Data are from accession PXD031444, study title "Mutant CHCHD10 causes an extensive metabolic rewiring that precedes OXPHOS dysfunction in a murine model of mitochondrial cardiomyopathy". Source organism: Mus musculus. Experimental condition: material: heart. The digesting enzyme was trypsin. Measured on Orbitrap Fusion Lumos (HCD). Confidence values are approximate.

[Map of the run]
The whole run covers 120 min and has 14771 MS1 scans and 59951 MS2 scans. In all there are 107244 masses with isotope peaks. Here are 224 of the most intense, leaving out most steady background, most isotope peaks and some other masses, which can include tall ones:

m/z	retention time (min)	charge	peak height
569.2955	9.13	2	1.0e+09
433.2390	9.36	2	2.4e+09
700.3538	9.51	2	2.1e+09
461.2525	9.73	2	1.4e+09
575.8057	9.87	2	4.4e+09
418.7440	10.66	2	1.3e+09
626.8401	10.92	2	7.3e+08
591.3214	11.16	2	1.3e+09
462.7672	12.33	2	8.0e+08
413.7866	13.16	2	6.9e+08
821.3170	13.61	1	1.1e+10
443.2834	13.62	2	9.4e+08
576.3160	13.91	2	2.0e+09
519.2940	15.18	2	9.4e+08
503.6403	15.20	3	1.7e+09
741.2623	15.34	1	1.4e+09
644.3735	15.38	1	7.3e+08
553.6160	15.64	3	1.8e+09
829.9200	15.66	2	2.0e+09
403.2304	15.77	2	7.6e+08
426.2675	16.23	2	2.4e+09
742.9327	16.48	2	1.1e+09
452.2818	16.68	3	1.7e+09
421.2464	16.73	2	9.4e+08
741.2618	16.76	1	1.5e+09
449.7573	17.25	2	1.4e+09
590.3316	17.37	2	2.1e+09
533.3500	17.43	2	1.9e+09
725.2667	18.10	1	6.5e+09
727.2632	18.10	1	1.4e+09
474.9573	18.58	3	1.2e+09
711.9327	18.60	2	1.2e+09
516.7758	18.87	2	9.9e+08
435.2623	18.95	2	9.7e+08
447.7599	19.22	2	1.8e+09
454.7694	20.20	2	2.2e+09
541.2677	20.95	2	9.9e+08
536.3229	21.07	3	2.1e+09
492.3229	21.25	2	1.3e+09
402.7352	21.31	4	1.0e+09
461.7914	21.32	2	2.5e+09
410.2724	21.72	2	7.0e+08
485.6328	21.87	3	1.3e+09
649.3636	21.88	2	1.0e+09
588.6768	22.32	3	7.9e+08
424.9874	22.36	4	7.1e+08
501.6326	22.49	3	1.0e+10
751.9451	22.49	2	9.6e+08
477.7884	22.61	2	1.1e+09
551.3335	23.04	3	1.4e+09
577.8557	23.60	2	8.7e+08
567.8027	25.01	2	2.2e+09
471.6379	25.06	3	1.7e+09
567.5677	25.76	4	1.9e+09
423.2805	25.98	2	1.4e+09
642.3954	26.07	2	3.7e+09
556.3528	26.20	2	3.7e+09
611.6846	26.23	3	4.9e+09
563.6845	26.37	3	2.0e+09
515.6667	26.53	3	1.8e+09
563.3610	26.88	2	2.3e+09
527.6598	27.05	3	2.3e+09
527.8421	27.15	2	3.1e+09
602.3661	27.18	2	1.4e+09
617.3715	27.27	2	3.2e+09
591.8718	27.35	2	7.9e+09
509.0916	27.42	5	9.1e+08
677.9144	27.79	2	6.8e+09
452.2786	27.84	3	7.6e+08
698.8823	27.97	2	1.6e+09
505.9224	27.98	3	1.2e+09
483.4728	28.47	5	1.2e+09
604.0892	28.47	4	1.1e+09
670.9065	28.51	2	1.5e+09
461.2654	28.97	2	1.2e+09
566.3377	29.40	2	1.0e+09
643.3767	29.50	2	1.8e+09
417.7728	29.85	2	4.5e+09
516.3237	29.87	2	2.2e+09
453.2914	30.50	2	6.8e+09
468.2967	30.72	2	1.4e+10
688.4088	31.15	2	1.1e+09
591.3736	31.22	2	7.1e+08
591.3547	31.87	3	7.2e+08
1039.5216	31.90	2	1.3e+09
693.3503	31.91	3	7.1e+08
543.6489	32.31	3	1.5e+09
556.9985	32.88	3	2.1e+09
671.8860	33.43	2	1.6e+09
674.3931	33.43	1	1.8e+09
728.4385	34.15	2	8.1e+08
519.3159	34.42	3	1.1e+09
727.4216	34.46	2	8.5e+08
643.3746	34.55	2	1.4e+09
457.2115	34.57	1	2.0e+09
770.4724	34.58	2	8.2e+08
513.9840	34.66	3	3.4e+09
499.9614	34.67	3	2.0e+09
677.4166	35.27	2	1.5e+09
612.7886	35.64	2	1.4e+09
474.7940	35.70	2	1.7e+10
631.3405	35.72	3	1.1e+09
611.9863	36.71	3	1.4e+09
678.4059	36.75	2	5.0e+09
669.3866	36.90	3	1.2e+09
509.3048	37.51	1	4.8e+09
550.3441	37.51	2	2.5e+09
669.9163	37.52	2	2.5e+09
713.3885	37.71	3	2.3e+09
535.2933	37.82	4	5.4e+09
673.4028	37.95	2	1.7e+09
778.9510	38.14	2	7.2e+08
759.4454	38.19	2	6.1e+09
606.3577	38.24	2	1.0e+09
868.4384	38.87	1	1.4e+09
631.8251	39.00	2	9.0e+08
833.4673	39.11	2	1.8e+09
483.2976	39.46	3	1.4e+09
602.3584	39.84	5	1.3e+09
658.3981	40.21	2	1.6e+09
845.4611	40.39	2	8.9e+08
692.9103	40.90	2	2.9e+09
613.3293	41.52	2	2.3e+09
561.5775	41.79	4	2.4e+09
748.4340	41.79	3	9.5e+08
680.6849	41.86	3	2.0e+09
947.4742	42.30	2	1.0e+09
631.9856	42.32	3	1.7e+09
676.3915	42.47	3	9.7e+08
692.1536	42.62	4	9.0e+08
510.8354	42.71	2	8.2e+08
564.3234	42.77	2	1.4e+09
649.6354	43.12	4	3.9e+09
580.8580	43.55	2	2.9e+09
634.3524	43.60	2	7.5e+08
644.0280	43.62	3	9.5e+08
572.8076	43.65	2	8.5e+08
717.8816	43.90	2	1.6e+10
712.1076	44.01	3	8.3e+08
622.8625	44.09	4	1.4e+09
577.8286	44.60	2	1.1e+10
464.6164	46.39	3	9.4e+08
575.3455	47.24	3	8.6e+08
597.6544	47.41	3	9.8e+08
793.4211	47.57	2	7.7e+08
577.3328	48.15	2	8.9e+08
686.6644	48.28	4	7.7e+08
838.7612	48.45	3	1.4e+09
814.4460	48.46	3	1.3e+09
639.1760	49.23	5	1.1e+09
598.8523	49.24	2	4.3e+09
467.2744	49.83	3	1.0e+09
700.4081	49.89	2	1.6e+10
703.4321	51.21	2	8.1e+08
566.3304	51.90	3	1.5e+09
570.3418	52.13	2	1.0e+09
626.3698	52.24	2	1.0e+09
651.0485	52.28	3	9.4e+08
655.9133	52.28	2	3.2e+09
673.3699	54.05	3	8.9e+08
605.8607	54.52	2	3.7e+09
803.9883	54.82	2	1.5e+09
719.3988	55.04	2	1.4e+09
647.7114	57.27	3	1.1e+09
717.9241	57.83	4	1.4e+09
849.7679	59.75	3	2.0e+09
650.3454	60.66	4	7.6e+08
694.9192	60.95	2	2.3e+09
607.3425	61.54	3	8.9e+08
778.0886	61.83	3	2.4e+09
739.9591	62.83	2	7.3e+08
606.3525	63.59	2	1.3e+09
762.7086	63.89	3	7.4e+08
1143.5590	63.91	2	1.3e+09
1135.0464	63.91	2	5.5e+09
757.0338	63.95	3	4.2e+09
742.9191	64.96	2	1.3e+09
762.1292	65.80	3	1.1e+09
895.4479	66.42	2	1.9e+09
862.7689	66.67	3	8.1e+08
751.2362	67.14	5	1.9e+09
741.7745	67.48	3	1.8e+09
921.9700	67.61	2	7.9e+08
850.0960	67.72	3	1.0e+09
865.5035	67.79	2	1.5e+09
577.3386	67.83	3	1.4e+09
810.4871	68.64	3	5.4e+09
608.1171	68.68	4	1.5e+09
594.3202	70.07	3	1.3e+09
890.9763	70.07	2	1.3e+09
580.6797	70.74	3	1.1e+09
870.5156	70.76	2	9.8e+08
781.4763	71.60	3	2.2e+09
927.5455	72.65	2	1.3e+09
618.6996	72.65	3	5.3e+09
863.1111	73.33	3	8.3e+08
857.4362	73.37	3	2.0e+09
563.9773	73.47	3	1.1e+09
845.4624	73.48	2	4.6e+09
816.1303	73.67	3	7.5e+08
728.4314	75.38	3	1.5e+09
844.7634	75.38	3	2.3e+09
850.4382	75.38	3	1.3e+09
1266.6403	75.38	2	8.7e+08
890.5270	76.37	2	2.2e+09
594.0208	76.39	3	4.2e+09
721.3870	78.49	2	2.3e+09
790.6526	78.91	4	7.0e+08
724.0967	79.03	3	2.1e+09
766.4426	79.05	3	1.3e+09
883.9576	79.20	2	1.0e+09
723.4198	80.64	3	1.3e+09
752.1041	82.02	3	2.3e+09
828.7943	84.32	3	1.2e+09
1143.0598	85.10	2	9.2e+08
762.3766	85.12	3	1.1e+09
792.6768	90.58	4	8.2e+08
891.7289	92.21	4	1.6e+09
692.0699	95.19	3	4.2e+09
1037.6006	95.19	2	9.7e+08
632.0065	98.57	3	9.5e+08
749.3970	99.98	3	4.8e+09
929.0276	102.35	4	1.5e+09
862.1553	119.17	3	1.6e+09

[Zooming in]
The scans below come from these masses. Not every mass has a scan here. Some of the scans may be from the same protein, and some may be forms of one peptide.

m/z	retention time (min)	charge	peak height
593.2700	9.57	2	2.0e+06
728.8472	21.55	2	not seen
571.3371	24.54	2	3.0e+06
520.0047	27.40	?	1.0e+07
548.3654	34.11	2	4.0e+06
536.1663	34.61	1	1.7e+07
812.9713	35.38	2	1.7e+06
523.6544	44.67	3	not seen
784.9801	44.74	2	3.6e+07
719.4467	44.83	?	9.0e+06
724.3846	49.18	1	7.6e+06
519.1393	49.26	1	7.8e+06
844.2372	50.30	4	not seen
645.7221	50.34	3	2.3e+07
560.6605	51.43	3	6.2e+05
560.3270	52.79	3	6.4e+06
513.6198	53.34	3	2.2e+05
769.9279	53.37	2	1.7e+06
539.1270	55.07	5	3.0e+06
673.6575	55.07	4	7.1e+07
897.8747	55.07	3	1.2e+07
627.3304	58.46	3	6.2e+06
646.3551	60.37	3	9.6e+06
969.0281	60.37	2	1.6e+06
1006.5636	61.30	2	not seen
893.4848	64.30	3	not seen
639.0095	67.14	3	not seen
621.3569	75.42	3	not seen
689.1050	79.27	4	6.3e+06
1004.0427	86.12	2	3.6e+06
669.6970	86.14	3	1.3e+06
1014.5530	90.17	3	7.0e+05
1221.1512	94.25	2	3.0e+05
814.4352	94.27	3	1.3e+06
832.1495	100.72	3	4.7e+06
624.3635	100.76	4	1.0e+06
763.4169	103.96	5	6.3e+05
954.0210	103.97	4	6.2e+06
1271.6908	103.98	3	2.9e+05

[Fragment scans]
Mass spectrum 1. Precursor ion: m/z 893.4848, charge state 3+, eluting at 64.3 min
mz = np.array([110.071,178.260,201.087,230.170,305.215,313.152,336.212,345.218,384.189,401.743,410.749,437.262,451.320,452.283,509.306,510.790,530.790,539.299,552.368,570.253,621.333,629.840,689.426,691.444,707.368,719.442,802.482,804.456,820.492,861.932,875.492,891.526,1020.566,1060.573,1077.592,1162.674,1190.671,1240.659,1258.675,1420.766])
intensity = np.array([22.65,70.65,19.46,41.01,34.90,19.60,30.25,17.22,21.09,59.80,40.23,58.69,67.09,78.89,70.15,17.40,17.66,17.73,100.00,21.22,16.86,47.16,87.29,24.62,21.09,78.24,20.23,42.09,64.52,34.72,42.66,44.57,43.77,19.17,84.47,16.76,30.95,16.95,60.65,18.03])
Plausible peptides:
  (tmtpro)-FGPLTAEGITEPTNAADHTK(tmtpro) - secure
From: Tenascin XB (Tnxb, A0A5F8MPH8)
Peak labels:
mz,ion
110.071,Imm-H
201.087,int. AE
305.215,whole tag
313.152,int. PTN
336.212,y3-H2O++
345.218,y3++
384.189,int. PTNA
451.320,y1+
452.283,b1+
509.306,b2+
530.790,y7++
552.368,y2+
570.253,int. PTNAAD
621.333,y9-NH3++
629.840,y9++
689.426,y3+
691.444,a4+
719.442,b4+
802.482,b5-H2O+
804.456,y4+
820.492,b5+
875.492,y5+
891.526,b6+
1020.566,b7+
1060.573,y7+
1077.592,b8+
1162.674,a9+
1190.671,b9+
1240.659,y9-H2O+
1258.675,y9+
1420.766,b11+

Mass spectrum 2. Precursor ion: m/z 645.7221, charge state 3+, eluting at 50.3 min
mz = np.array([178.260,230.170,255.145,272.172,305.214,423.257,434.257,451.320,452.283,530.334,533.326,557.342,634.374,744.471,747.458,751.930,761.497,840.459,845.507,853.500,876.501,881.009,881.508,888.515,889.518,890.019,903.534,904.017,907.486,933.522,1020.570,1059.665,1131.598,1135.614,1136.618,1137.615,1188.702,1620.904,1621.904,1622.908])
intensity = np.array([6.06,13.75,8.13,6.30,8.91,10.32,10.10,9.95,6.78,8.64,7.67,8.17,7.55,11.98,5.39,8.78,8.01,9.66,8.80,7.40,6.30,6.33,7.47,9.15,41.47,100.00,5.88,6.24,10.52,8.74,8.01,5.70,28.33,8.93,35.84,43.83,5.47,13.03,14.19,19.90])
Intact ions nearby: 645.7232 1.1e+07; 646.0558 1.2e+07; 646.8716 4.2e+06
Plausible peptides:
  (tmtpro)-EVTIEGLQPGRK(tmtpro) - secure
From: Tenascin XB (Tnxb, A0A5F8MPH8)
Peak labels:
mz,ion
305.214,whole tag
434.257,b1+
451.320,y1+
530.334,y7++
533.326,b2+
634.374,b3+
744.471,y4-NH3+
747.458,b4+
761.497,y4+
876.501,b5+
933.522,b6+
1059.665,y7+
1188.702,y8+
Probably co-isolated: (tmtpro)-FGPETAIPR/2 at m/z 646.37, with y2+ 272.172, y5+ 557.342, y8+ 840.459, b6+ 907.486, b7+ 1020.570

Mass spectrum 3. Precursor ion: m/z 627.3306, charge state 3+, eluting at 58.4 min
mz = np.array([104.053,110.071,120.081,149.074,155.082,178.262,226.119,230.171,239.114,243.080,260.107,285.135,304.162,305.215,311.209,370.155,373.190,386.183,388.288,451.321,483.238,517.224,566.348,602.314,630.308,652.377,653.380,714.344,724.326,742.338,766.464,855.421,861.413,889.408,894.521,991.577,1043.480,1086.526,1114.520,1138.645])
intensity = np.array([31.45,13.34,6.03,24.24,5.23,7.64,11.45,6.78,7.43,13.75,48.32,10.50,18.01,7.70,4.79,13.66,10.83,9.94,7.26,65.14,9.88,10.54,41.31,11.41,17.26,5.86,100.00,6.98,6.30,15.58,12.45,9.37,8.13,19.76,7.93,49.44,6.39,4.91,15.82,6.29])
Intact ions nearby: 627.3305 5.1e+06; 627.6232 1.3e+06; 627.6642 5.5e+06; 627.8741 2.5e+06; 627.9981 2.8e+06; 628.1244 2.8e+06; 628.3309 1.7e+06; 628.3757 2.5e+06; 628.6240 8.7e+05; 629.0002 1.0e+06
Plausible peptides:
  MQIMTHFPGAISDK(tmtpro) - secure
From: D-beta-hydroxybutyrate dehydrogenase, mitochondrial (Bdh1, Q80XN0)
Peak labels:
mz,ion
104.053,Imm-M
110.071,Imm-H
120.081,Imm-F
155.082,int. PG
226.119,int. PGA
239.114,int. TH
243.080,b2-NH3+
260.107,b2+
285.135,int. HF
305.215,whole tag
370.155,int. MTH
373.190,b3+
386.183,int. THF
451.321,y1+
483.238,int. IMTH
517.224,int. MTHF
566.348,y2+
653.380,y3+
714.344,a6+
724.326,b6-H2O+
742.338,b6+
766.464,y4+
861.413,a7+
889.408,b7+
894.521,y6+
991.577,y7+
1043.480,b9+
1086.526,a10+
1114.520,b10+
1138.645,y8+

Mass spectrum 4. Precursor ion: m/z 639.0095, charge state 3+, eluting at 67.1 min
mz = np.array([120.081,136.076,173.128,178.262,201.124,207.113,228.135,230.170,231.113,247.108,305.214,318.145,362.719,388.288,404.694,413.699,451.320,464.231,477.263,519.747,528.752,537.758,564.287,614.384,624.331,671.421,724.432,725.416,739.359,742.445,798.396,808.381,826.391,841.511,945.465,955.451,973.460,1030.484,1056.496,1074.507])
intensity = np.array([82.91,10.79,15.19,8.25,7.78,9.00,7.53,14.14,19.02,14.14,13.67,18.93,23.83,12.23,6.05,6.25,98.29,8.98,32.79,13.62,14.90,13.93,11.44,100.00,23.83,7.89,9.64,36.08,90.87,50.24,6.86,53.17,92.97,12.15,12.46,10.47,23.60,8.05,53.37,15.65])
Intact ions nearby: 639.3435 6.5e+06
Plausible peptides:
  (tmtpro)-GDFDSFTVQYK(tmtpro) - secure
From: Tenascin XB (Tnxb, A0A5F8MPH8)
Peak labels:
mz,ion
120.081,Imm-F
136.076,Imm-Y
173.128,int. TV-CO
201.124,int. TV
228.135,int. VQ
305.214,whole tag
451.320,y1+
477.263,b2+
614.384,y2+
624.331,b3+
724.432,y3-H2O+
725.416,y3-NH3+
739.359,b4+
742.445,y3+
798.396,a5+
808.381,b5-H2O+
826.391,b5+
841.511,y4+
945.465,a6+
955.451,b6-H2O+
973.460,b6+
1056.496,b7-H2O+
1074.507,b7+

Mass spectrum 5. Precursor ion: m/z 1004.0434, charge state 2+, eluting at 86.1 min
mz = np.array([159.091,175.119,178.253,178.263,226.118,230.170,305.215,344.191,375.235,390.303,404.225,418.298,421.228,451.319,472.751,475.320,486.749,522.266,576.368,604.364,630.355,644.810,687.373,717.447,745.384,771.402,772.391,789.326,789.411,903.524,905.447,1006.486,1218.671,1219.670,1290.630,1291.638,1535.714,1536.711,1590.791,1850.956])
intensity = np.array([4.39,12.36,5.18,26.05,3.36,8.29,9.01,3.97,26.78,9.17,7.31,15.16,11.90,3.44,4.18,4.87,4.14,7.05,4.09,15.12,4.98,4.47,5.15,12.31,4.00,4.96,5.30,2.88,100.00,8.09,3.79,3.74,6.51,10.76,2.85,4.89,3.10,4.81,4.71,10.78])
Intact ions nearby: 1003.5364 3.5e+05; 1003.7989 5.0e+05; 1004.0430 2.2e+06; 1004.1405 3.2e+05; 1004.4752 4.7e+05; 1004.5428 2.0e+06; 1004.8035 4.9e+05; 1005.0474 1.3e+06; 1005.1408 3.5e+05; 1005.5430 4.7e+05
Plausible peptides:
  (tmtpro)-LGELWVTDPTTDSLR - secure
From: Tenascin XB (Tnxb, A0A5F8MPH8)
Peak labels:
mz,ion
159.091,Imm-W
175.119,y1+
305.215,whole tag
375.235,y3+
390.303,a1+
418.298,b1+
475.320,b2+
576.368,a3+
604.364,b3+
717.447,b4+
771.402,y7-H2O+
772.391,y7-NH3+
789.411,y7+
903.524,b5+
1218.671,b8+
1290.630,y11+

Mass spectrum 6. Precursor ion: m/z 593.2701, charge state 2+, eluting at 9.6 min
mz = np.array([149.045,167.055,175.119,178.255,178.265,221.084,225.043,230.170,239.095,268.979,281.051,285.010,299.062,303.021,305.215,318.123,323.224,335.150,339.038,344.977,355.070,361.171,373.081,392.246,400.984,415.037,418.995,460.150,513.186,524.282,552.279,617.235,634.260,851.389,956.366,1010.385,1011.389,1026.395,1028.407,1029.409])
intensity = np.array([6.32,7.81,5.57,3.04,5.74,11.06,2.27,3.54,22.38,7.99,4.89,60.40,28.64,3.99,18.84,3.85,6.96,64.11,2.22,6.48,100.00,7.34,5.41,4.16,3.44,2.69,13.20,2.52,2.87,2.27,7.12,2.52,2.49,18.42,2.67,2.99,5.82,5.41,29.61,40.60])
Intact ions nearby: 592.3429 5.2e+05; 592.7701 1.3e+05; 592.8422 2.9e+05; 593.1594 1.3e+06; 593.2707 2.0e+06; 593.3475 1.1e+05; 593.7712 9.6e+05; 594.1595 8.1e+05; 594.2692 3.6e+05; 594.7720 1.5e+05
Plausible peptides:
  (tmtpro)-SC(cam)PSDC(cam)R - probable
From: Tenascin XB (Tnxb, A0A5F8MPH8)
Peak labels:
mz,ion
175.119,y1+
305.215,whole tag
318.123,y2-NH3+
335.150,y2+
392.246,b1+
460.150,int. C(cam)PSD
524.282,a2+
552.279,b2+
617.235,y5-NH3+
634.260,y5+
851.389,b5+

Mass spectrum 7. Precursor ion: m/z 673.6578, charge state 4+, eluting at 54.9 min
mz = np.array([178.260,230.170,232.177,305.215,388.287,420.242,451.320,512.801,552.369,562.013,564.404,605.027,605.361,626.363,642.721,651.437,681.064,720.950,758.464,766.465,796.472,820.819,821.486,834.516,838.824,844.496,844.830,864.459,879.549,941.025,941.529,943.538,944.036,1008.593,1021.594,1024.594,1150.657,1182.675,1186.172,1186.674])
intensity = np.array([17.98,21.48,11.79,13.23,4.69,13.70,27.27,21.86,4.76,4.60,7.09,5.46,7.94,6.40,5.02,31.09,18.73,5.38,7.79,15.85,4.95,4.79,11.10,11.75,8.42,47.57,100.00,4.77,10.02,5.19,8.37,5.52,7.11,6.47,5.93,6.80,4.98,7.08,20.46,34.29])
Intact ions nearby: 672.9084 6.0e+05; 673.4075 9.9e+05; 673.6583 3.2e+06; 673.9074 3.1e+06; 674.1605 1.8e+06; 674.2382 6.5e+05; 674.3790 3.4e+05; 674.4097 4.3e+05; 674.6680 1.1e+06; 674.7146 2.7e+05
Plausible peptides:
  (tmtpro)-DK(tmtpro)GDAGVK(tmtpro)ELDSLK(tmtpro) - secure
From: D-beta-hydroxybutyrate dehydrogenase, mitochondrial (Bdh1, Q80XN0)
Peak labels:
mz,ion
305.215,whole tag
420.242,b1+
451.320,y1+
512.801,b4++
562.013,b8+++
564.404,y2+
605.027,b9+++
605.361,int. K(tmtpro)GD
626.363,b7++
642.721,b10+++
651.437,y3+
681.064,b11+++
720.950,y7++
766.465,y4+
834.516,y10++
879.549,y5+
1008.593,y6+
1024.594,b4+

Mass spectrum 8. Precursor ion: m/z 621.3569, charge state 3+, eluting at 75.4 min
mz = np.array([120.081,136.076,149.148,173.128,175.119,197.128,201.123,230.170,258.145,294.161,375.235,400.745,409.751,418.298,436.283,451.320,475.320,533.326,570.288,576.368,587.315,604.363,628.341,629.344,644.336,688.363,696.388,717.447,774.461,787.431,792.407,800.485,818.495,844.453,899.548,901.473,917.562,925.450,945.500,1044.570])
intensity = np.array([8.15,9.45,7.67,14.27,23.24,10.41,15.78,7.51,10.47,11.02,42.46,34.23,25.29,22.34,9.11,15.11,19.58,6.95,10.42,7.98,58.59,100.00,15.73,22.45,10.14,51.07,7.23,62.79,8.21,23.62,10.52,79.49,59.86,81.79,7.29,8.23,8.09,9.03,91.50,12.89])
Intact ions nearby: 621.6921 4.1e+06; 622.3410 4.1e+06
Plausible peptides:
  (tmtpro)-LGELTVTGVTPDSLR - secure
From: Tenascin XB (Tnxb, A0A5F8MPH8)
Peak labels:
mz,ion
173.128,int. TV-CO
175.119,y1+
201.123,int. TV
258.145,int. VTG
294.161,y5++
375.235,y3+
418.298,b1+
475.320,b2+
570.288,y5-NH3+
576.368,a3+
587.315,y5+
604.363,b3+
688.363,y6+
717.447,b4+
787.431,y7+
800.485,b5-H2O+
818.495,b5+
844.453,y8+
899.548,b6-H2O+
917.562,b6+
945.500,y9+
1044.570,y10+

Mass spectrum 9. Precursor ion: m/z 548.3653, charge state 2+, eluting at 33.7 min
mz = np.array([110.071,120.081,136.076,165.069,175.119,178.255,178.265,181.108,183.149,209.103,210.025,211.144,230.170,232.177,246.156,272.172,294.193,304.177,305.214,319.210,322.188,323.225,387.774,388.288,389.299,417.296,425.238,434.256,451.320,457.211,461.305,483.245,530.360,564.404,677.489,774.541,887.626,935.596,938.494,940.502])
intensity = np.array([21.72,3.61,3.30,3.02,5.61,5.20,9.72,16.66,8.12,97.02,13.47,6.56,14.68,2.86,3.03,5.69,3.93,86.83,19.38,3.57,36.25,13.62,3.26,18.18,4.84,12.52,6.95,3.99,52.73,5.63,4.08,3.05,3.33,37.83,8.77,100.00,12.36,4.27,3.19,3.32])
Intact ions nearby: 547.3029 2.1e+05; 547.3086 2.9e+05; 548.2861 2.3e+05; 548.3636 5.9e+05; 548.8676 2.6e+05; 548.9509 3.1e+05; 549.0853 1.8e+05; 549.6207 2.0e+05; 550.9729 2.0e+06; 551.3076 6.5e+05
Plausible peptides:
  HAIPIIK(tmtpro) - secure
From: ATP-dependent RNA helicase DDX3X (Ddx3x, Q62167) (or a close relative)
Peak labels:
mz,ion
110.071,Imm-H
181.108,a2+
183.149,int. IP-CO
209.103,b2+
211.144,int. IP
294.193,a3+
304.177,b3-H2O+
305.214,whole tag
322.188,b3+
387.774,y4++
451.320,y1+
564.404,y2+
677.489,y3+
774.541,y4+
887.626,y5+

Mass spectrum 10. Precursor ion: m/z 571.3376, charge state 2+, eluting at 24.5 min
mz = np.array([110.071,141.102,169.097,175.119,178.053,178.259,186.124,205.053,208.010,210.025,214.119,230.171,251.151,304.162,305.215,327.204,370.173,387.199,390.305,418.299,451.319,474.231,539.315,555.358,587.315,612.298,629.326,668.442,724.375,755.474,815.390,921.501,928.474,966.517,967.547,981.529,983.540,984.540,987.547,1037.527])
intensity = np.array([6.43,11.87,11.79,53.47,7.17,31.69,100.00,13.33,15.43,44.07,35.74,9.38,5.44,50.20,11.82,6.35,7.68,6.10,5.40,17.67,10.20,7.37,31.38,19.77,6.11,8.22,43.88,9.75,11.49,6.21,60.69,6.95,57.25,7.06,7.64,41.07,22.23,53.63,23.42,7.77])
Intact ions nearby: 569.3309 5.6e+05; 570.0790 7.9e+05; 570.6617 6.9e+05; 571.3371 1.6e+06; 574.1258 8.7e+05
Plausible peptides:
  (tmtpro)-LHISPDR - secure
From: Macrophage migration inhibitory factor (Mif, P34884)
Peak labels:
mz,ion
110.071,Imm-H
175.119,y1+
305.215,whole tag
370.173,y3-NH3+
387.199,y3+
390.305,a1+
418.299,b1+
474.231,y4+
555.358,b2+
587.315,y5+
668.442,b3+
724.375,y6+
755.474,b4+
967.547,b6+

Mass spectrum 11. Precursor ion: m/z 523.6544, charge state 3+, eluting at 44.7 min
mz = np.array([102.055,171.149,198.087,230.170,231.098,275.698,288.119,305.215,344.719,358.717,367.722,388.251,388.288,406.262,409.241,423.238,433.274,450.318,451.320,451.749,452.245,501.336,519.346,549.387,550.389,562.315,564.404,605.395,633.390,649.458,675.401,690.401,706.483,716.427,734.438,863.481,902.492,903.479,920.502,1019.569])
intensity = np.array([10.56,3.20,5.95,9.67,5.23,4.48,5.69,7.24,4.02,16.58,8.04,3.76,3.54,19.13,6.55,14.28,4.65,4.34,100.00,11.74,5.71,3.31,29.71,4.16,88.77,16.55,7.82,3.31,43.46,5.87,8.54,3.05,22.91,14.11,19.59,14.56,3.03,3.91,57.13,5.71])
Plausible peptides:
  (tmtpro)-TLNTEGVVK(tmtpro) - secure
From: Coagulation factor XIII A chain (F13a1, Q8BH61)
Peak labels:
mz,ion
102.055,Imm-E
231.098,int. TE
275.698,y2++
288.119,int. TEG
305.215,whole tag
406.262,b1+
451.320,y1+
501.336,b2-H2O+
519.346,b2+
550.389,y2+
605.395,a3+
633.390,b3+
649.458,y3+
706.483,y4+
716.427,b4-H2O+
734.438,b4+
863.481,b5+
902.492,b6-H2O+
903.479,b6-NH3+
920.502,b6+
1019.569,b7+

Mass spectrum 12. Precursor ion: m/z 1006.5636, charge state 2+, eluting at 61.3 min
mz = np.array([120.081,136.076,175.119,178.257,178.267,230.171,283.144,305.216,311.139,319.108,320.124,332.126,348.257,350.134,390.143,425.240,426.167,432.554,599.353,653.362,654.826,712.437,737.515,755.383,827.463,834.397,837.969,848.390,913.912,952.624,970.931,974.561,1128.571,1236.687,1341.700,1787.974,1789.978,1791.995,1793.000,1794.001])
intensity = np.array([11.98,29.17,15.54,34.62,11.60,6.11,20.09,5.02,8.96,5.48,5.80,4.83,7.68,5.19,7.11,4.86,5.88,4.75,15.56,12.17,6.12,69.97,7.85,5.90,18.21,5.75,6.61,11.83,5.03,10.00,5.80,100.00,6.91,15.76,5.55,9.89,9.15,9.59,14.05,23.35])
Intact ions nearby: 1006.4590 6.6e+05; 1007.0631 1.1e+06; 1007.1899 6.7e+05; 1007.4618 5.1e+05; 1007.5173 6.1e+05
Plausible peptides:
  (tmtpro)-K(tmtpro)M(ox)WDDLPEVVR - secure
From: D-beta-hydroxybutyrate dehydrogenase, mitochondrial (Bdh1, Q80XN0)
Peak labels:
mz,ion
175.119,y1+
305.216,whole tag
425.240,int. PEVV
599.353,y5+
712.437,y6+
737.515,b1+
827.463,y7+
974.561,p-CH4SO++
1128.571,y9+
1236.687,b5-CH4SO+

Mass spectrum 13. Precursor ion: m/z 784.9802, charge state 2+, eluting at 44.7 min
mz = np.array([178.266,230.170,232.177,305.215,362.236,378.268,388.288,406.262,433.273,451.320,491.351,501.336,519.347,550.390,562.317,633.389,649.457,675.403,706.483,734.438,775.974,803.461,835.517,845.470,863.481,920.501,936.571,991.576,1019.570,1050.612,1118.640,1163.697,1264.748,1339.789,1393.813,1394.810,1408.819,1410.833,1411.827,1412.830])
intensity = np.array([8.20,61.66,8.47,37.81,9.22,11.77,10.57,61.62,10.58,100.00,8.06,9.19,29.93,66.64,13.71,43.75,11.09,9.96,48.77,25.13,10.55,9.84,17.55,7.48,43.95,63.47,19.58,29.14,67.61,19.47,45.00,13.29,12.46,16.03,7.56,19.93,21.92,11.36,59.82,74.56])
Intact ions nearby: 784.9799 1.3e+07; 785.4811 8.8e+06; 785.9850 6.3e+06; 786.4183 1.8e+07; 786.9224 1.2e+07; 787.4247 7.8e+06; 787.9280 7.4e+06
The same neutral mass as scan 11, at another charge and at about the same time. Shared peaks include that scan's b4+, b5+, b6+, b7+, y1+, y2+, y3+ and y4+.
Plausible peptides:
  (tmtpro)-TLNTEGVVK(tmtpro) - secure
From: Coagulation factor XIII A chain (F13a1, Q8BH61)
Peak labels:
mz,ion
305.215,whole tag
378.268,a1+
406.262,b1+
451.320,y1+
491.351,a2+
501.336,b2-H2O+
519.347,b2+
550.390,y2+
633.389,b3+
649.457,y3+
706.483,y4+
734.438,b4+
775.974,p-H2O++
835.517,y5+
845.470,b5-H2O+
863.481,b5+
920.501,b6+
936.571,y6+
991.576,a7+
1019.570,b7+
1050.612,y7+
1118.640,b8+
1163.697,y8+

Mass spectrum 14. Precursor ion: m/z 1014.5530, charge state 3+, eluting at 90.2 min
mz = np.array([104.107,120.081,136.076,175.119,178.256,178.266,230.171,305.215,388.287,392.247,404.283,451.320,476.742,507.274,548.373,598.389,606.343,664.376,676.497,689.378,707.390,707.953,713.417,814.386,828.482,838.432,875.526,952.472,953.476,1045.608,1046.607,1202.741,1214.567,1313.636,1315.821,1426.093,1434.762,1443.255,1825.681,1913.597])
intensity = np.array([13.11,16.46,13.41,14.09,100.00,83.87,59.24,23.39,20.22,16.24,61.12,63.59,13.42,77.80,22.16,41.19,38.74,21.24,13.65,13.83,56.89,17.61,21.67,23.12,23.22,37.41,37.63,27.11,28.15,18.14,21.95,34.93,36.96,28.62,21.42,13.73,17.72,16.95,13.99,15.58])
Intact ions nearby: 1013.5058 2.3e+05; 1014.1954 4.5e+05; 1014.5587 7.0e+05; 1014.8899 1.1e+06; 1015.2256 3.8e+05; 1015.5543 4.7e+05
Plausible peptides:
  (tmtpro)-SDVTMNFDVENAVLGK(tmtpro)DFK(tmtpro) - secure
From: Coagulation factor XIII A chain (F13a1, Q8BH61)
Peak labels:
mz,ion
120.081,Imm-F
305.215,whole tag
392.247,b1+
451.320,y1+
507.274,b2+
598.389,y2+
606.343,b3+
689.378,b4-H2O+
707.390,b4+
707.953,y7++
713.417,y3+
838.432,b5+
952.472,b6+
953.476,b6+ isotope
1202.741,y5+
1214.567,b8+
1313.636,b9+
1315.821,y6+

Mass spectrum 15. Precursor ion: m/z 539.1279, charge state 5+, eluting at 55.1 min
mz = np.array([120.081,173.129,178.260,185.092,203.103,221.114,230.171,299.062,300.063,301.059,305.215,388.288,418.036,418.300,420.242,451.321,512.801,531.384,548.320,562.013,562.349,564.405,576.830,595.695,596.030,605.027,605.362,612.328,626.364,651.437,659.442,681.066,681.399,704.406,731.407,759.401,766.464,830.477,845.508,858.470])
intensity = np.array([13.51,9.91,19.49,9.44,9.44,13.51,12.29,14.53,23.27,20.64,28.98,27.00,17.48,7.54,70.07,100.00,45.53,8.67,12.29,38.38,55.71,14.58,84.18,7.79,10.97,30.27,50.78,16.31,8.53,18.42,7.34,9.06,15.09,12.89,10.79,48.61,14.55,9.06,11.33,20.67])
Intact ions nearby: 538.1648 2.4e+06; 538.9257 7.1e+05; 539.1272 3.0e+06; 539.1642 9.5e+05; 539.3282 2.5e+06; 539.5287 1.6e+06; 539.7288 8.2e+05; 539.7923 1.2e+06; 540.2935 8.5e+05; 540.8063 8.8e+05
The same neutral mass as scan 7, at another charge and at about the same time. Shared peaks include scan 7's b7++, b8+++, b9+++, b11+++, y1+, y2+, y3+ and y4+.
Plausible peptides:
  (tmtpro)-DK(tmtpro)GDAGVK(tmtpro)ELDSLK(tmtpro) - secure
From: D-beta-hydroxybutyrate dehydrogenase, mitochondrial (Bdh1, Q80XN0)
Peak labels:
mz,ion
305.215,whole tag
420.242,b1+
451.321,y1+
512.801,b4++
548.320,b5++
562.013,b8+++
562.349,b8+++ isotope
564.405,y2+
576.830,b6++
605.027,b9+++
605.362,int. K(tmtpro)GD
626.364,b7++
651.437,y3+
681.066,b11+++
681.399,b11+++ isotope
766.464,y4+

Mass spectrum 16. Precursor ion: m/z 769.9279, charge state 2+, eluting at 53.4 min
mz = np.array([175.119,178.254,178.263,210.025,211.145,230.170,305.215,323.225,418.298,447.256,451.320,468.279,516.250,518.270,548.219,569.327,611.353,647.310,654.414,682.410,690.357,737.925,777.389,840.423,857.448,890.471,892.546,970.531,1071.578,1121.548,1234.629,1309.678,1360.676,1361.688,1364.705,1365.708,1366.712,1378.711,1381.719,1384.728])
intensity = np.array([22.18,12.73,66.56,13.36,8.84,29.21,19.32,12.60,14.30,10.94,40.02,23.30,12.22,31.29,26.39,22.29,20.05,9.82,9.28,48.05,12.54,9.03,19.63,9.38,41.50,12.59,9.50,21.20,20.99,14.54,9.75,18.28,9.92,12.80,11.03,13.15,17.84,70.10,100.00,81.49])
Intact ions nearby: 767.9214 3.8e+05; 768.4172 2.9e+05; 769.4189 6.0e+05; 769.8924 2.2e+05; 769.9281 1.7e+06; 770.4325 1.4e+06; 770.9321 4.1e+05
Plausible peptides:
  (tmtpro)-YTLPLETQNR - secure
From: TOM1-like protein 1 (Tom1l1, Q923U0)
Peak labels:
mz,ion
175.119,y1+
305.215,whole tag
468.279,b1+
518.270,y4+
569.327,b2+
647.310,y5+
654.414,a3+
682.410,b3+
840.423,y7-NH3+
857.448,y7+
892.546,b5+
970.531,y8+
1071.578,y9+

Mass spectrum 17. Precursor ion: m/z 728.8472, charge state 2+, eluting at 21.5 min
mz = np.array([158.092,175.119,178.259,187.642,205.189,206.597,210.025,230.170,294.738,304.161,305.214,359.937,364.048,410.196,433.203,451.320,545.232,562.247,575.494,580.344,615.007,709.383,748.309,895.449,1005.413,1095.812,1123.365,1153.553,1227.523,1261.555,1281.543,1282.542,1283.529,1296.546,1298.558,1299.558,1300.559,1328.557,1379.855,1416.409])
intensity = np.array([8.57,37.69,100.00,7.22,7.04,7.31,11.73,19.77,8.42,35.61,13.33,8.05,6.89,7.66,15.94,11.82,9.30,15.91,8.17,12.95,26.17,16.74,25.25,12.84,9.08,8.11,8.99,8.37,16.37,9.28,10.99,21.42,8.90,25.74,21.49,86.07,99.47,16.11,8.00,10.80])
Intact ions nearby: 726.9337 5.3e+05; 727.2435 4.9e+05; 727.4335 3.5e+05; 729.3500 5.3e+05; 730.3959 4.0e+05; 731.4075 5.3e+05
Plausible peptides:
  (tmtpro)-FQEGQ(deam)EEER - secure
From: Coagulation factor XIII A chain (F13a1, Q8BH61)
Peak labels:
mz,ion
158.092,y1-NH3+
175.119,y1+
304.161,y2+
305.214,whole tag
433.203,y3+
562.247,y4+
580.344,b2+
709.383,b3+
748.309,y6+
895.449,b5+
1005.413,y8+

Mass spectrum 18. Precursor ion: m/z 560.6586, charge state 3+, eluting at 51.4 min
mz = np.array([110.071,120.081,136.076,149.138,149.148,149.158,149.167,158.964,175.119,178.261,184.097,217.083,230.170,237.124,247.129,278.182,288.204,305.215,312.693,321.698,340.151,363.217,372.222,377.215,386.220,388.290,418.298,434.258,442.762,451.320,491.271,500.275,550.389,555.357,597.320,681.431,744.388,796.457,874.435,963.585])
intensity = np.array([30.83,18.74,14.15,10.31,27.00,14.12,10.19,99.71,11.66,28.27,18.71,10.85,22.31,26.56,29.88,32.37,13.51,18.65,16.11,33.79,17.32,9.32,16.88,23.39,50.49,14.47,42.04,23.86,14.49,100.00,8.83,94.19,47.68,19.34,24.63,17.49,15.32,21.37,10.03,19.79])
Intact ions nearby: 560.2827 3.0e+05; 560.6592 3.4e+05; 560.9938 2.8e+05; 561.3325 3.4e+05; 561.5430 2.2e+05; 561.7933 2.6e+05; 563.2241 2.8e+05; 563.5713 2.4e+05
Plausible peptides:
  (tmtpro)-LHSELDMVK(tmtpro) - secure
From: TOM1-like protein 1 (Tom1l1, Q923U0)
Peak labels:
mz,ion
110.071,Imm-H
217.083,int. SE
278.182,b2++
305.215,whole tag
312.693,b3-H2O++
321.698,b3++
377.215,b4-H2O++
386.220,b4++
418.298,b1+
442.762,b5++
451.320,y1+
491.271,b6-H2O++
500.275,b6++
550.389,y2+
555.357,b2+
681.431,y3+
796.457,y4+

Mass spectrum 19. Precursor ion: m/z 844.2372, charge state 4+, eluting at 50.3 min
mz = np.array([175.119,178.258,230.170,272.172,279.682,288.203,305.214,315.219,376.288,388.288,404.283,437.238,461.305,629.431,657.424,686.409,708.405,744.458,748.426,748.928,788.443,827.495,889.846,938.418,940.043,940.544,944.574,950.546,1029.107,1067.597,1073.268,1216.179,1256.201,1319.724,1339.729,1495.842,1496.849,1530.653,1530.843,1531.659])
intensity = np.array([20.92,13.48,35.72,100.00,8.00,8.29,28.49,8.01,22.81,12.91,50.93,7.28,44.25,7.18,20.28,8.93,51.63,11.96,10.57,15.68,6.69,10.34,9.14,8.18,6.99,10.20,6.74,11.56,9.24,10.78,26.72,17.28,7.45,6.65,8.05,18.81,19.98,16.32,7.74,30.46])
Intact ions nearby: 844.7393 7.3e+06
Plausible peptides:
  (tmtpro)-VGPVSTVGTTDK(tmtpro)QPEEK(tmtpro)PPLEPR - probable
From: Tenascin XB (Tnxb, A0A5F8MPH8)
Peak labels:
mz,ion
175.119,y1+
272.172,y2+
305.214,whole tag
376.288,a1+
404.283,b1+
437.238,int. PPLE
461.305,b2+
629.431,a4+
657.424,b4+
708.405,y6+
744.458,b5+
748.426,y10++
748.928,y10++ isotope
788.443,int. PEEK(tmtpro)
827.495,b6-H2O+
940.043,b13++
940.544,b13++ isotope
944.574,b7+
1256.201,y17-H2O++
1495.842,y10+
1496.849,y10+ isotope

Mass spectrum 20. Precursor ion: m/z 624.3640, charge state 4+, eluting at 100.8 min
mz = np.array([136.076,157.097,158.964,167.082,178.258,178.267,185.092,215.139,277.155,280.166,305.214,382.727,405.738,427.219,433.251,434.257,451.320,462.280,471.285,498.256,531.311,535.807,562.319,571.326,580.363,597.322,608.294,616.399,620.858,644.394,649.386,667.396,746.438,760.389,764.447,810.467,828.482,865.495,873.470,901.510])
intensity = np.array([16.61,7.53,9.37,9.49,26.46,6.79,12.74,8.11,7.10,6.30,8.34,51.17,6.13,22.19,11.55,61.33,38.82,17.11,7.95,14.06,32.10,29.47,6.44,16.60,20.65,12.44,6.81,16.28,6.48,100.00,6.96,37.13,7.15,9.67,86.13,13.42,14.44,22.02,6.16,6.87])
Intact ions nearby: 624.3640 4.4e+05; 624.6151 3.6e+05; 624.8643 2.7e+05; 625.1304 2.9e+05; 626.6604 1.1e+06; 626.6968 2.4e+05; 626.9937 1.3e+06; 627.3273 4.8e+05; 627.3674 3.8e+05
Plausible peptides:
  (tmtpro)-EPLPSLEAVYLITPSEK(tmtpro) - secure
From: Syntaxin-binding protein 1 (Stxbp1, O08599)
Peak labels:
mz,ion
136.076,Imm-Y
157.097,int. PS-CO
167.082,int. PS-H2O
185.092,int. PS
215.139,int. IT
277.155,int. YL
305.214,whole tag
382.727,y4++
427.219,int. PSLE
433.251,y5++
434.257,b1+
451.320,y1+
498.256,int. PSLEA
531.311,b2+
580.363,y2+
597.322,int. PSLEAV
616.399,a3+
644.394,b3+
649.386,y3-H2O+
667.396,y3+
746.438,y4-H2O+
764.447,y4+
810.467,b5-H2O+
828.482,b5+
865.495,y5+

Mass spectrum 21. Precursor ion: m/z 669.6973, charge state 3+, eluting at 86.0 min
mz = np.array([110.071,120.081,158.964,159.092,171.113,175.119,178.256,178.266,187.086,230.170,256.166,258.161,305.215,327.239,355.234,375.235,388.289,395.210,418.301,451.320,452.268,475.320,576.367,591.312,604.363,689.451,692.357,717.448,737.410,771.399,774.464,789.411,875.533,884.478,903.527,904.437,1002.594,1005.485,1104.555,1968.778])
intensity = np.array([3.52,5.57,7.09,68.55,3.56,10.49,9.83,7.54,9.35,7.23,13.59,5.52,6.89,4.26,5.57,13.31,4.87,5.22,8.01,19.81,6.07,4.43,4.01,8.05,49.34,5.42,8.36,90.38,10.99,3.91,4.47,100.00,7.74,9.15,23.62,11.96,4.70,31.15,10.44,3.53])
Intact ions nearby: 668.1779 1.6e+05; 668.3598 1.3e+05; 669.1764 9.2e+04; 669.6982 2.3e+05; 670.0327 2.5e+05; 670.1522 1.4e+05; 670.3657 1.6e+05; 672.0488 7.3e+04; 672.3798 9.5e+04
The same neutral mass as scan 5, at another charge and at about the same time. Recurring here: that scan's b1+, b2+, b3+, b4+, b5+, y1+, y3+ and y7+.
Plausible peptides:
  (tmtpro)-LGELWVTDPTTDSLR - secure
From: Tenascin XB (Tnxb, A0A5F8MPH8)
Peak labels:
mz,ion
159.092,Imm-W
175.119,y1+
305.215,whole tag
375.235,y3+
395.210,y7++
418.301,b1+
475.320,b2+
576.367,a3+
591.312,y5+
604.363,b3+
689.451,a4+
692.357,y6+
717.448,b4+
771.399,y7-H2O+
789.411,y7+
875.533,a5+
903.527,b5+
904.437,y8+
1002.594,b6+
1005.485,y9+
1104.555,y10+

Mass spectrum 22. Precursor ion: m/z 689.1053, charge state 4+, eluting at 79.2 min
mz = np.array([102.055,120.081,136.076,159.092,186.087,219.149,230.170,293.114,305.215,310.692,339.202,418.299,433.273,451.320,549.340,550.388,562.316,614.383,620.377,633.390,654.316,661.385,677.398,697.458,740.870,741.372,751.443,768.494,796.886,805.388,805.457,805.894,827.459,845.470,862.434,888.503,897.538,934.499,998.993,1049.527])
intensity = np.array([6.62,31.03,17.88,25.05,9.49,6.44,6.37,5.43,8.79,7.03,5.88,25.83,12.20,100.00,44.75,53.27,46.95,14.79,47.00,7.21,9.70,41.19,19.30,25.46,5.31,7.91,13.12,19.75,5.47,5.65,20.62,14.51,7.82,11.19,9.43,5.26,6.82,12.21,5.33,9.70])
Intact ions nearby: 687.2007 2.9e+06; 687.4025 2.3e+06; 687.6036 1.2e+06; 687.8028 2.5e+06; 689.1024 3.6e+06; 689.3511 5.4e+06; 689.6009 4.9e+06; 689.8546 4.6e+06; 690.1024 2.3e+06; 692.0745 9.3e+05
Plausible peptides:
  (tmtpro)-QEVPSWLENMAFEHHYK(tmtpro) - secure
From: ATP-dependent RNA helicase DDX3X (Ddx3x, Q62167) (or a close relative)
Peak labels:
mz,ion
102.055,Imm-E
120.081,Imm-F
136.076,Imm-Y
159.092,Imm-W
305.215,whole tag
433.273,b1+
451.320,y1+
562.316,b2+
614.383,y2+
633.390,a3+
661.385,b3+
740.870,y9++
741.372,y9++ isotope
751.443,y3+
796.886,y10-NH3++
805.388,y10++
827.459,b5-H2O+
845.470,b5+
888.503,y4+
Probably co-isolated: (tmtpro)-LMAGQEDSNGC(cam)INYEAFVK(tmtpro)/4 at m/z 689.35, with b2+ 549.340, y2+ 550.388, b3+ 620.377, b4+ 677.398, y3+ 697.458, y4+ 768.494, b5+ 805.457, y5+ 897.538, b6+ 934.499, b7+ 1049.527

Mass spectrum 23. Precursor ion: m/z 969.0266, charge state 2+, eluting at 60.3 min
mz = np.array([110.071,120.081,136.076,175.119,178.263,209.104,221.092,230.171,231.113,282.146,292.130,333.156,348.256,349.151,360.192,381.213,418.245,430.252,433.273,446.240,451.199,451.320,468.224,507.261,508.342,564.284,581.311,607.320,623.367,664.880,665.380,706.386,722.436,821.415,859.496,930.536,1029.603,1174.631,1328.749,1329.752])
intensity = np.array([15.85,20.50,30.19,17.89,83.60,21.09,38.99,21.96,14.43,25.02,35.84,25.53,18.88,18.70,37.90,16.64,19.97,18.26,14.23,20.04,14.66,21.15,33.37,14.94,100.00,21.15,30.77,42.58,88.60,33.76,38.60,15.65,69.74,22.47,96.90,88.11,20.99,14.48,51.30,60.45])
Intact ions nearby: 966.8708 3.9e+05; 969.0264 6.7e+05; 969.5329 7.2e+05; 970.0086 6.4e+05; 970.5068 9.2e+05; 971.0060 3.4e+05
Plausible peptides:
  YGAFGLPTTVAHVDGK(tmtpro) - secure
From: Glutathione S-transferase kappa 1 (Gstk1, Q9DCM2)
Peak labels:
mz,ion
110.071,Imm-H
120.081,Imm-F
136.076,Imm-Y
209.104,int. AH
221.092,b2+
292.130,b3+
333.156,int. GAFG
451.320,y1+
508.342,y2+
607.320,int. PTTVAH
623.367,y3+
664.880,y10++
665.380,y10++ isotope
722.436,y4+
859.496,y5+
930.536,y6+
1029.603,y7+
1328.749,y10+
1329.752,y10+ isotope

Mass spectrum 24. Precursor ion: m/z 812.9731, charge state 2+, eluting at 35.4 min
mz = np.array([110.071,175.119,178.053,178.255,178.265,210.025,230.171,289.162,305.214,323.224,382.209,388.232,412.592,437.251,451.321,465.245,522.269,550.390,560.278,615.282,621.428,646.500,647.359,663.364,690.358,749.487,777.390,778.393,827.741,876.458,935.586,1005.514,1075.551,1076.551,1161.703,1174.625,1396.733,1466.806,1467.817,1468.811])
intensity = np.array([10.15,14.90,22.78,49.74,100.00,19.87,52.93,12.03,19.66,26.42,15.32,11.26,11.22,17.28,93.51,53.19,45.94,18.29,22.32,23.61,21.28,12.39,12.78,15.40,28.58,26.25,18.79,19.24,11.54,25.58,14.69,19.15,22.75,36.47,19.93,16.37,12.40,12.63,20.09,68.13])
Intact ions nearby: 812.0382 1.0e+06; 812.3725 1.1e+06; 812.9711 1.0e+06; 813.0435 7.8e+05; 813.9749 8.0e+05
Plausible peptides:
  (tmtpro)-C(cam)GPASVQAVK(tmtpro) - secure
From: Coagulation factor XIII A chain (F13a1, Q8BH61)
Peak labels:
mz,ion
305.214,whole tag
437.251,a1+
451.321,y1+
465.245,b1+
522.269,b2+
550.390,y2+
621.428,y3+
690.358,b4+
749.487,y4+
777.390,b5+
876.458,b6+
935.586,y6+
1075.551,b8+
1174.625,b9+

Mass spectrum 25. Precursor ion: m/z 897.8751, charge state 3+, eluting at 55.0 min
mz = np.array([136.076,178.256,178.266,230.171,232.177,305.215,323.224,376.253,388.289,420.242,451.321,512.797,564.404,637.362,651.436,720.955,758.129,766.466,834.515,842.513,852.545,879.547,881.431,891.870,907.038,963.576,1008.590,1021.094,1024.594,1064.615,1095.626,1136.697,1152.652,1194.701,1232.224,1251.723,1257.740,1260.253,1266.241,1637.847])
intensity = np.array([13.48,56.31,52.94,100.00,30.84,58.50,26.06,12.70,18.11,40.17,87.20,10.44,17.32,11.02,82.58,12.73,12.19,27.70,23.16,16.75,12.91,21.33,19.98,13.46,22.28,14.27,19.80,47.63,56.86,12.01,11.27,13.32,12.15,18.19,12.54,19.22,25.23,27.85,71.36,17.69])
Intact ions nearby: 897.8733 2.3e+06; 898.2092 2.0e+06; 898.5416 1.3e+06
Same neutral mass as scan 15, at another charge and at about the same time. Shared peaks include that scan's b1+, b4++, y1+, y2+, y3+ and y4+.
Plausible peptides:
  (tmtpro)-DK(tmtpro)GDAGVK(tmtpro)ELDSLK(tmtpro) - secure
From: D-beta-hydroxybutyrate dehydrogenase, mitochondrial (Bdh1, Q80XN0)
Peak labels:
mz,ion
305.215,whole tag
420.242,b1+
451.321,y1+
512.797,b4++
564.404,y2+
651.436,y3+
720.955,y7++
758.129,y13+++
766.466,y4+
834.515,y10++
842.513,b8++
852.545,b2+
879.547,y5+
891.870,p-H2O+++
907.038,b9++
963.576,b10++
1008.590,y6+
1021.094,b11++
1024.594,b4+
1064.615,b12++
1095.626,b5+
1136.697,y13++
1152.652,b6+
1251.723,b7+

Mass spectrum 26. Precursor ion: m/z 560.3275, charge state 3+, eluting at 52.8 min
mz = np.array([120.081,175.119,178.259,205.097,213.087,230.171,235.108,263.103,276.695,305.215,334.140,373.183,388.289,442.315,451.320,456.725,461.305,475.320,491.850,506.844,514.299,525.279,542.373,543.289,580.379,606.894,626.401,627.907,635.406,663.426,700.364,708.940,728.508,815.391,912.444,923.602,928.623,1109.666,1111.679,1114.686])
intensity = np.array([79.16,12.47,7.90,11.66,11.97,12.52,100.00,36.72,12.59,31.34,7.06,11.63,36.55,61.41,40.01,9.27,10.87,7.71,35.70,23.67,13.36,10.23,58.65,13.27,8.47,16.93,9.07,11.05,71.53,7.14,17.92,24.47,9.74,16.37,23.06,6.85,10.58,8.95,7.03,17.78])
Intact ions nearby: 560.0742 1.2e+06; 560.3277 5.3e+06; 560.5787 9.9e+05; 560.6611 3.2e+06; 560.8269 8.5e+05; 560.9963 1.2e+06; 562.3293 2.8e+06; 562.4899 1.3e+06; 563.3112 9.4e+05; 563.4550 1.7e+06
Plausible peptides:
  DFFGETVK(tmtpro)K(tmtpro) - secure
From: Glutathione S-transferase kappa 1 (Gstk1, Q9DCM2)
Peak labels:
mz,ion
120.081,Imm-F
205.097,int. FG
235.108,a2+
263.103,b2+
305.215,whole tag
334.140,int. FGE
442.315,y2++
451.320,y1+
491.850,y3++
542.373,y4++
606.894,y5++
626.401,y6-H2O++
635.406,y6++
708.940,y7++

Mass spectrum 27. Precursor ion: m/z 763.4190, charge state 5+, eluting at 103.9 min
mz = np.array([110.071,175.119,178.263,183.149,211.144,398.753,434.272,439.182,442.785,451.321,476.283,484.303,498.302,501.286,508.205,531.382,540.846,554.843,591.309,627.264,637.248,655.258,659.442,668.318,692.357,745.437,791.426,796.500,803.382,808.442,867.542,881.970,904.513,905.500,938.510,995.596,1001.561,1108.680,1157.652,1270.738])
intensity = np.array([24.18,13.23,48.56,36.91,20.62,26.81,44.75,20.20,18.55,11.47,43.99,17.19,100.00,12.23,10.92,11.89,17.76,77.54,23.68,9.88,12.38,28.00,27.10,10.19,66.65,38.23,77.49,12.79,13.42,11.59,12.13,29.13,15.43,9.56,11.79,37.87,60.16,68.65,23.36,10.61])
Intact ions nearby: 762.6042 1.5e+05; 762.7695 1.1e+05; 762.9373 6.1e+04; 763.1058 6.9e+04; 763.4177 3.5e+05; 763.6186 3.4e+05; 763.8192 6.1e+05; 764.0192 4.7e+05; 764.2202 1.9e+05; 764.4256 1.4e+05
Plausible peptides:
  (tmtpro)-LIQHAQIPPEDSEIITNMAHLGVPIVTDSTLR - secure
From: Syntaxin-binding protein 1 (Stxbp1, O08599)
Peak labels:
mz,ion
110.071,Imm-H
175.119,y1+
183.149,int. IP-CO
211.144,int. IP
398.753,b4++
434.272,b5++
439.182,int. PPED
476.283,y4+
498.302,b6++
501.286,y9++
531.382,b2+
554.843,b7++
591.309,y5+
655.258,int. PPEDSE
659.442,b3+
692.357,y6+
791.426,y7+
796.500,b4+
808.442,b12-H2O++
867.542,b5+
881.970,b13++
904.513,y8+
938.510,b14++
995.596,b6+
1001.561,y9+
1108.680,b7+
1157.652,y11+
1270.738,y12+

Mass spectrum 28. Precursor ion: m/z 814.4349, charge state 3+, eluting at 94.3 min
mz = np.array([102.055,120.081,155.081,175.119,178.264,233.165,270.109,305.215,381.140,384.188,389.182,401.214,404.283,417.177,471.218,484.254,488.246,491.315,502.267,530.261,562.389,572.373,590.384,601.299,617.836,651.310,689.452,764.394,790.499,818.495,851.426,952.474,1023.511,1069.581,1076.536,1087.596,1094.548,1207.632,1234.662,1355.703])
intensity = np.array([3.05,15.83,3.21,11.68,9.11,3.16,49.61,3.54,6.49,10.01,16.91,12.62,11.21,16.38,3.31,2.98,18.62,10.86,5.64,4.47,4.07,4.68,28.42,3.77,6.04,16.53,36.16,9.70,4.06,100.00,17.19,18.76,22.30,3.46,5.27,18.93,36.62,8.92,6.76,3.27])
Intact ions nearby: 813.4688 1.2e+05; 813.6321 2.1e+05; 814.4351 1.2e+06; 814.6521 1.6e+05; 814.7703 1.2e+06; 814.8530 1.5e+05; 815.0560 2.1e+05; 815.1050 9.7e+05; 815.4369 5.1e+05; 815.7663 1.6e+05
Plausible peptides:
  (tmtpro)-VSVVEPGN(deam)FIAATSLYSPER - probable
From: D-beta-hydroxybutyrate dehydrogenase, mitochondrial (Bdh1, Q80XN0)
Peak labels:
mz,ion
102.055,Imm-E
120.081,Imm-F
155.081,int. PG
175.119,y1+
270.109,int. PGN(deam)
305.215,whole tag
384.188,y3-NH3+
401.214,y3+
404.283,b1+
417.177,int. PGN(deam)F
471.218,y4-NH3+
488.246,y4+
491.315,b2+
530.261,int. PGN(deam)FI
562.389,a3+
572.373,b3-H2O+
590.384,b3+
601.299,int. PGN(deam)FIA
651.310,y5+
689.452,b4+
764.394,y6+
790.499,a5+
818.495,b5+
851.426,y7+
952.474,y8+
1023.511,y9+
1069.581,b8-H2O+
1076.536,y10-H2O+
1087.596,b8+
1094.548,y10+
1207.632,y11+
1234.662,b9+

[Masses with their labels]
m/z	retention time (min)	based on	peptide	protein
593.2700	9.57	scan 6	(tmtpro)-SC(cam)PSDC(cam)R	Tnxb
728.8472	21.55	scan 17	(tmtpro)-FQEGQ(deam)EEER	F13a1
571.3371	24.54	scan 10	(tmtpro)-LHISPDR	Mif
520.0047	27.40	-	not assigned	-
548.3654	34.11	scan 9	HAIPIIK(tmtpro)	Ddx3x (or a close relative)
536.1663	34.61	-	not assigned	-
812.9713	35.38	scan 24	(tmtpro)-C(cam)GPASVQAVK(tmtpro)	F13a1
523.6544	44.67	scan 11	(tmtpro)-TLNTEGVVK(tmtpro)	F13a1
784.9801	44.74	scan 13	(tmtpro)-TLNTEGVVK(tmtpro)	F13a1
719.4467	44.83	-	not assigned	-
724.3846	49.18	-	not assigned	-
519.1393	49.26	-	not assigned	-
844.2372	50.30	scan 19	(tmtpro)-VGPVSTVGTTDK(tmtpro)QPEEK(tmtpro)PPLEPR	Tnxb
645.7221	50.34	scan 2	(tmtpro)-EVTIEGLQPGRK(tmtpro)	Tnxb
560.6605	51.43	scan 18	(tmtpro)-LHSELDMVK(tmtpro)	Tom1l1
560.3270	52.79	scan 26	DFFGETVK(tmtpro)K(tmtpro)	Gstk1
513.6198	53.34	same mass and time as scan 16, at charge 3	(tmtpro)-YTLPLETQNR	Tom1l1
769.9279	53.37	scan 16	(tmtpro)-YTLPLETQNR	Tom1l1
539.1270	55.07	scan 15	(tmtpro)-DK(tmtpro)GDAGVK(tmtpro)ELDSLK(tmtpro)	Bdh1
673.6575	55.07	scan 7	(tmtpro)-DK(tmtpro)GDAGVK(tmtpro)ELDSLK(tmtpro)	Bdh1
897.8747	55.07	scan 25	(tmtpro)-DK(tmtpro)GDAGVK(tmtpro)ELDSLK(tmtpro)	Bdh1
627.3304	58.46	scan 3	MQIMTHFPGAISDK(tmtpro)	Bdh1
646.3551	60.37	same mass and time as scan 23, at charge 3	YGAFGLPTTVAHVDGK(tmtpro)	Gstk1
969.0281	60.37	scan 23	YGAFGLPTTVAHVDGK(tmtpro)	Gstk1
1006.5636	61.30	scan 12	(tmtpro)-K(tmtpro)M(ox)WDDLPEVVR	Bdh1
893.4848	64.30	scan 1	(tmtpro)-FGPLTAEGITEPTNAADHTK(tmtpro)	Tnxb
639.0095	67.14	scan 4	(tmtpro)-GDFDSFTVQYK(tmtpro)	Tnxb
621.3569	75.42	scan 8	(tmtpro)-LGELTVTGVTPDSLR	Tnxb
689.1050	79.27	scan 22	(tmtpro)-QEVPSWLENMAFEHHYK(tmtpro)	Ddx3x (or a close relative)
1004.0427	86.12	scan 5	(tmtpro)-LGELWVTDPTTDSLR	Tnxb
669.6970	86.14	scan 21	(tmtpro)-LGELWVTDPTTDSLR	Tnxb
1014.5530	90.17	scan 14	(tmtpro)-SDVTMNFDVENAVLGK(tmtpro)DFK(tmtpro)	F13a1
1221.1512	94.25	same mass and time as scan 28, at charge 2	(tmtpro)-VSVVEPGN(deam)FIAATSLYSPER	Bdh1
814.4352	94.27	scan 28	(tmtpro)-VSVVEPGN(deam)FIAATSLYSPER	Bdh1
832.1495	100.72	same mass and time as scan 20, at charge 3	(tmtpro)-EPLPSLEAVYLITPSEK(tmtpro)	Stxbp1
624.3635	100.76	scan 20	(tmtpro)-EPLPSLEAVYLITPSEK(tmtpro)	Stxbp1
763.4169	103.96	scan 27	(tmtpro)-LIQHAQIPPEDSEIITNMAHLGVPIVTDSTLR	Stxbp1
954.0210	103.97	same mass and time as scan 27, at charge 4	(tmtpro)-LIQHAQIPPEDSEIITNMAHLGVPIVTDSTLR	Stxbp1
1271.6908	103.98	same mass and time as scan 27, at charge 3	(tmtpro)-LIQHAQIPPEDSEIITNMAHLGVPIVTDSTLR	Stxbp1

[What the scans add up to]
- Scans 1, 2, 4, 5, 6, 8, 19 and 21: 7 peptides of Tenascin XB (Tnxb, A0A5F8MPH8). These scans cover residues 545-551, 1487-1501, 1728-1738, 1780-1802, 2000-2014, 2073-2092 and 3617-3628 of its 4356 residues.
- Scans 3, 7, 12, 15, 25 and 28: 4 peptides of D-beta-hydroxybutyrate dehydrogenase, mitochondrial (Bdh1, Q80XN0). These scans cover residues 90-103, 233-252, 259-269 and 326-339 of its 343 residues.
- Scans 9 and 22: 2 peptides of ATP-dependent RNA helicase DDX3X (Ddx3x, Q62167). These scans cover residues 209-215 and 565-581 of its 662 residues. Each could also come from a close relative.
- Scans 11, 13, 14, 17 and 24: 4 peptides of Coagulation factor XIII A chain (F13a1, Q8BH61). These scans cover residues 410-419, 484-492, 506-514 and 517-535 of its 732 residues.
- Scans 16 and 18: 2 peptides of TOM1-like protein 1 (Tom1l1, Q923U0). These scans cover residues 109-118 and 204-212 of its 474 residues.
- Scans 20 and 27: 2 peptides of Syntaxin-binding protein 1 (Stxbp1, O08599). These scans cover residues 66-82 and 426-457 of its 594 residues.
- Scans 23 and 26: 2 peptides of Glutathione S-transferase kappa 1 (Gstk1, Q9DCM2). These scans cover residues 86-94 and 178-193 of its 226 residues.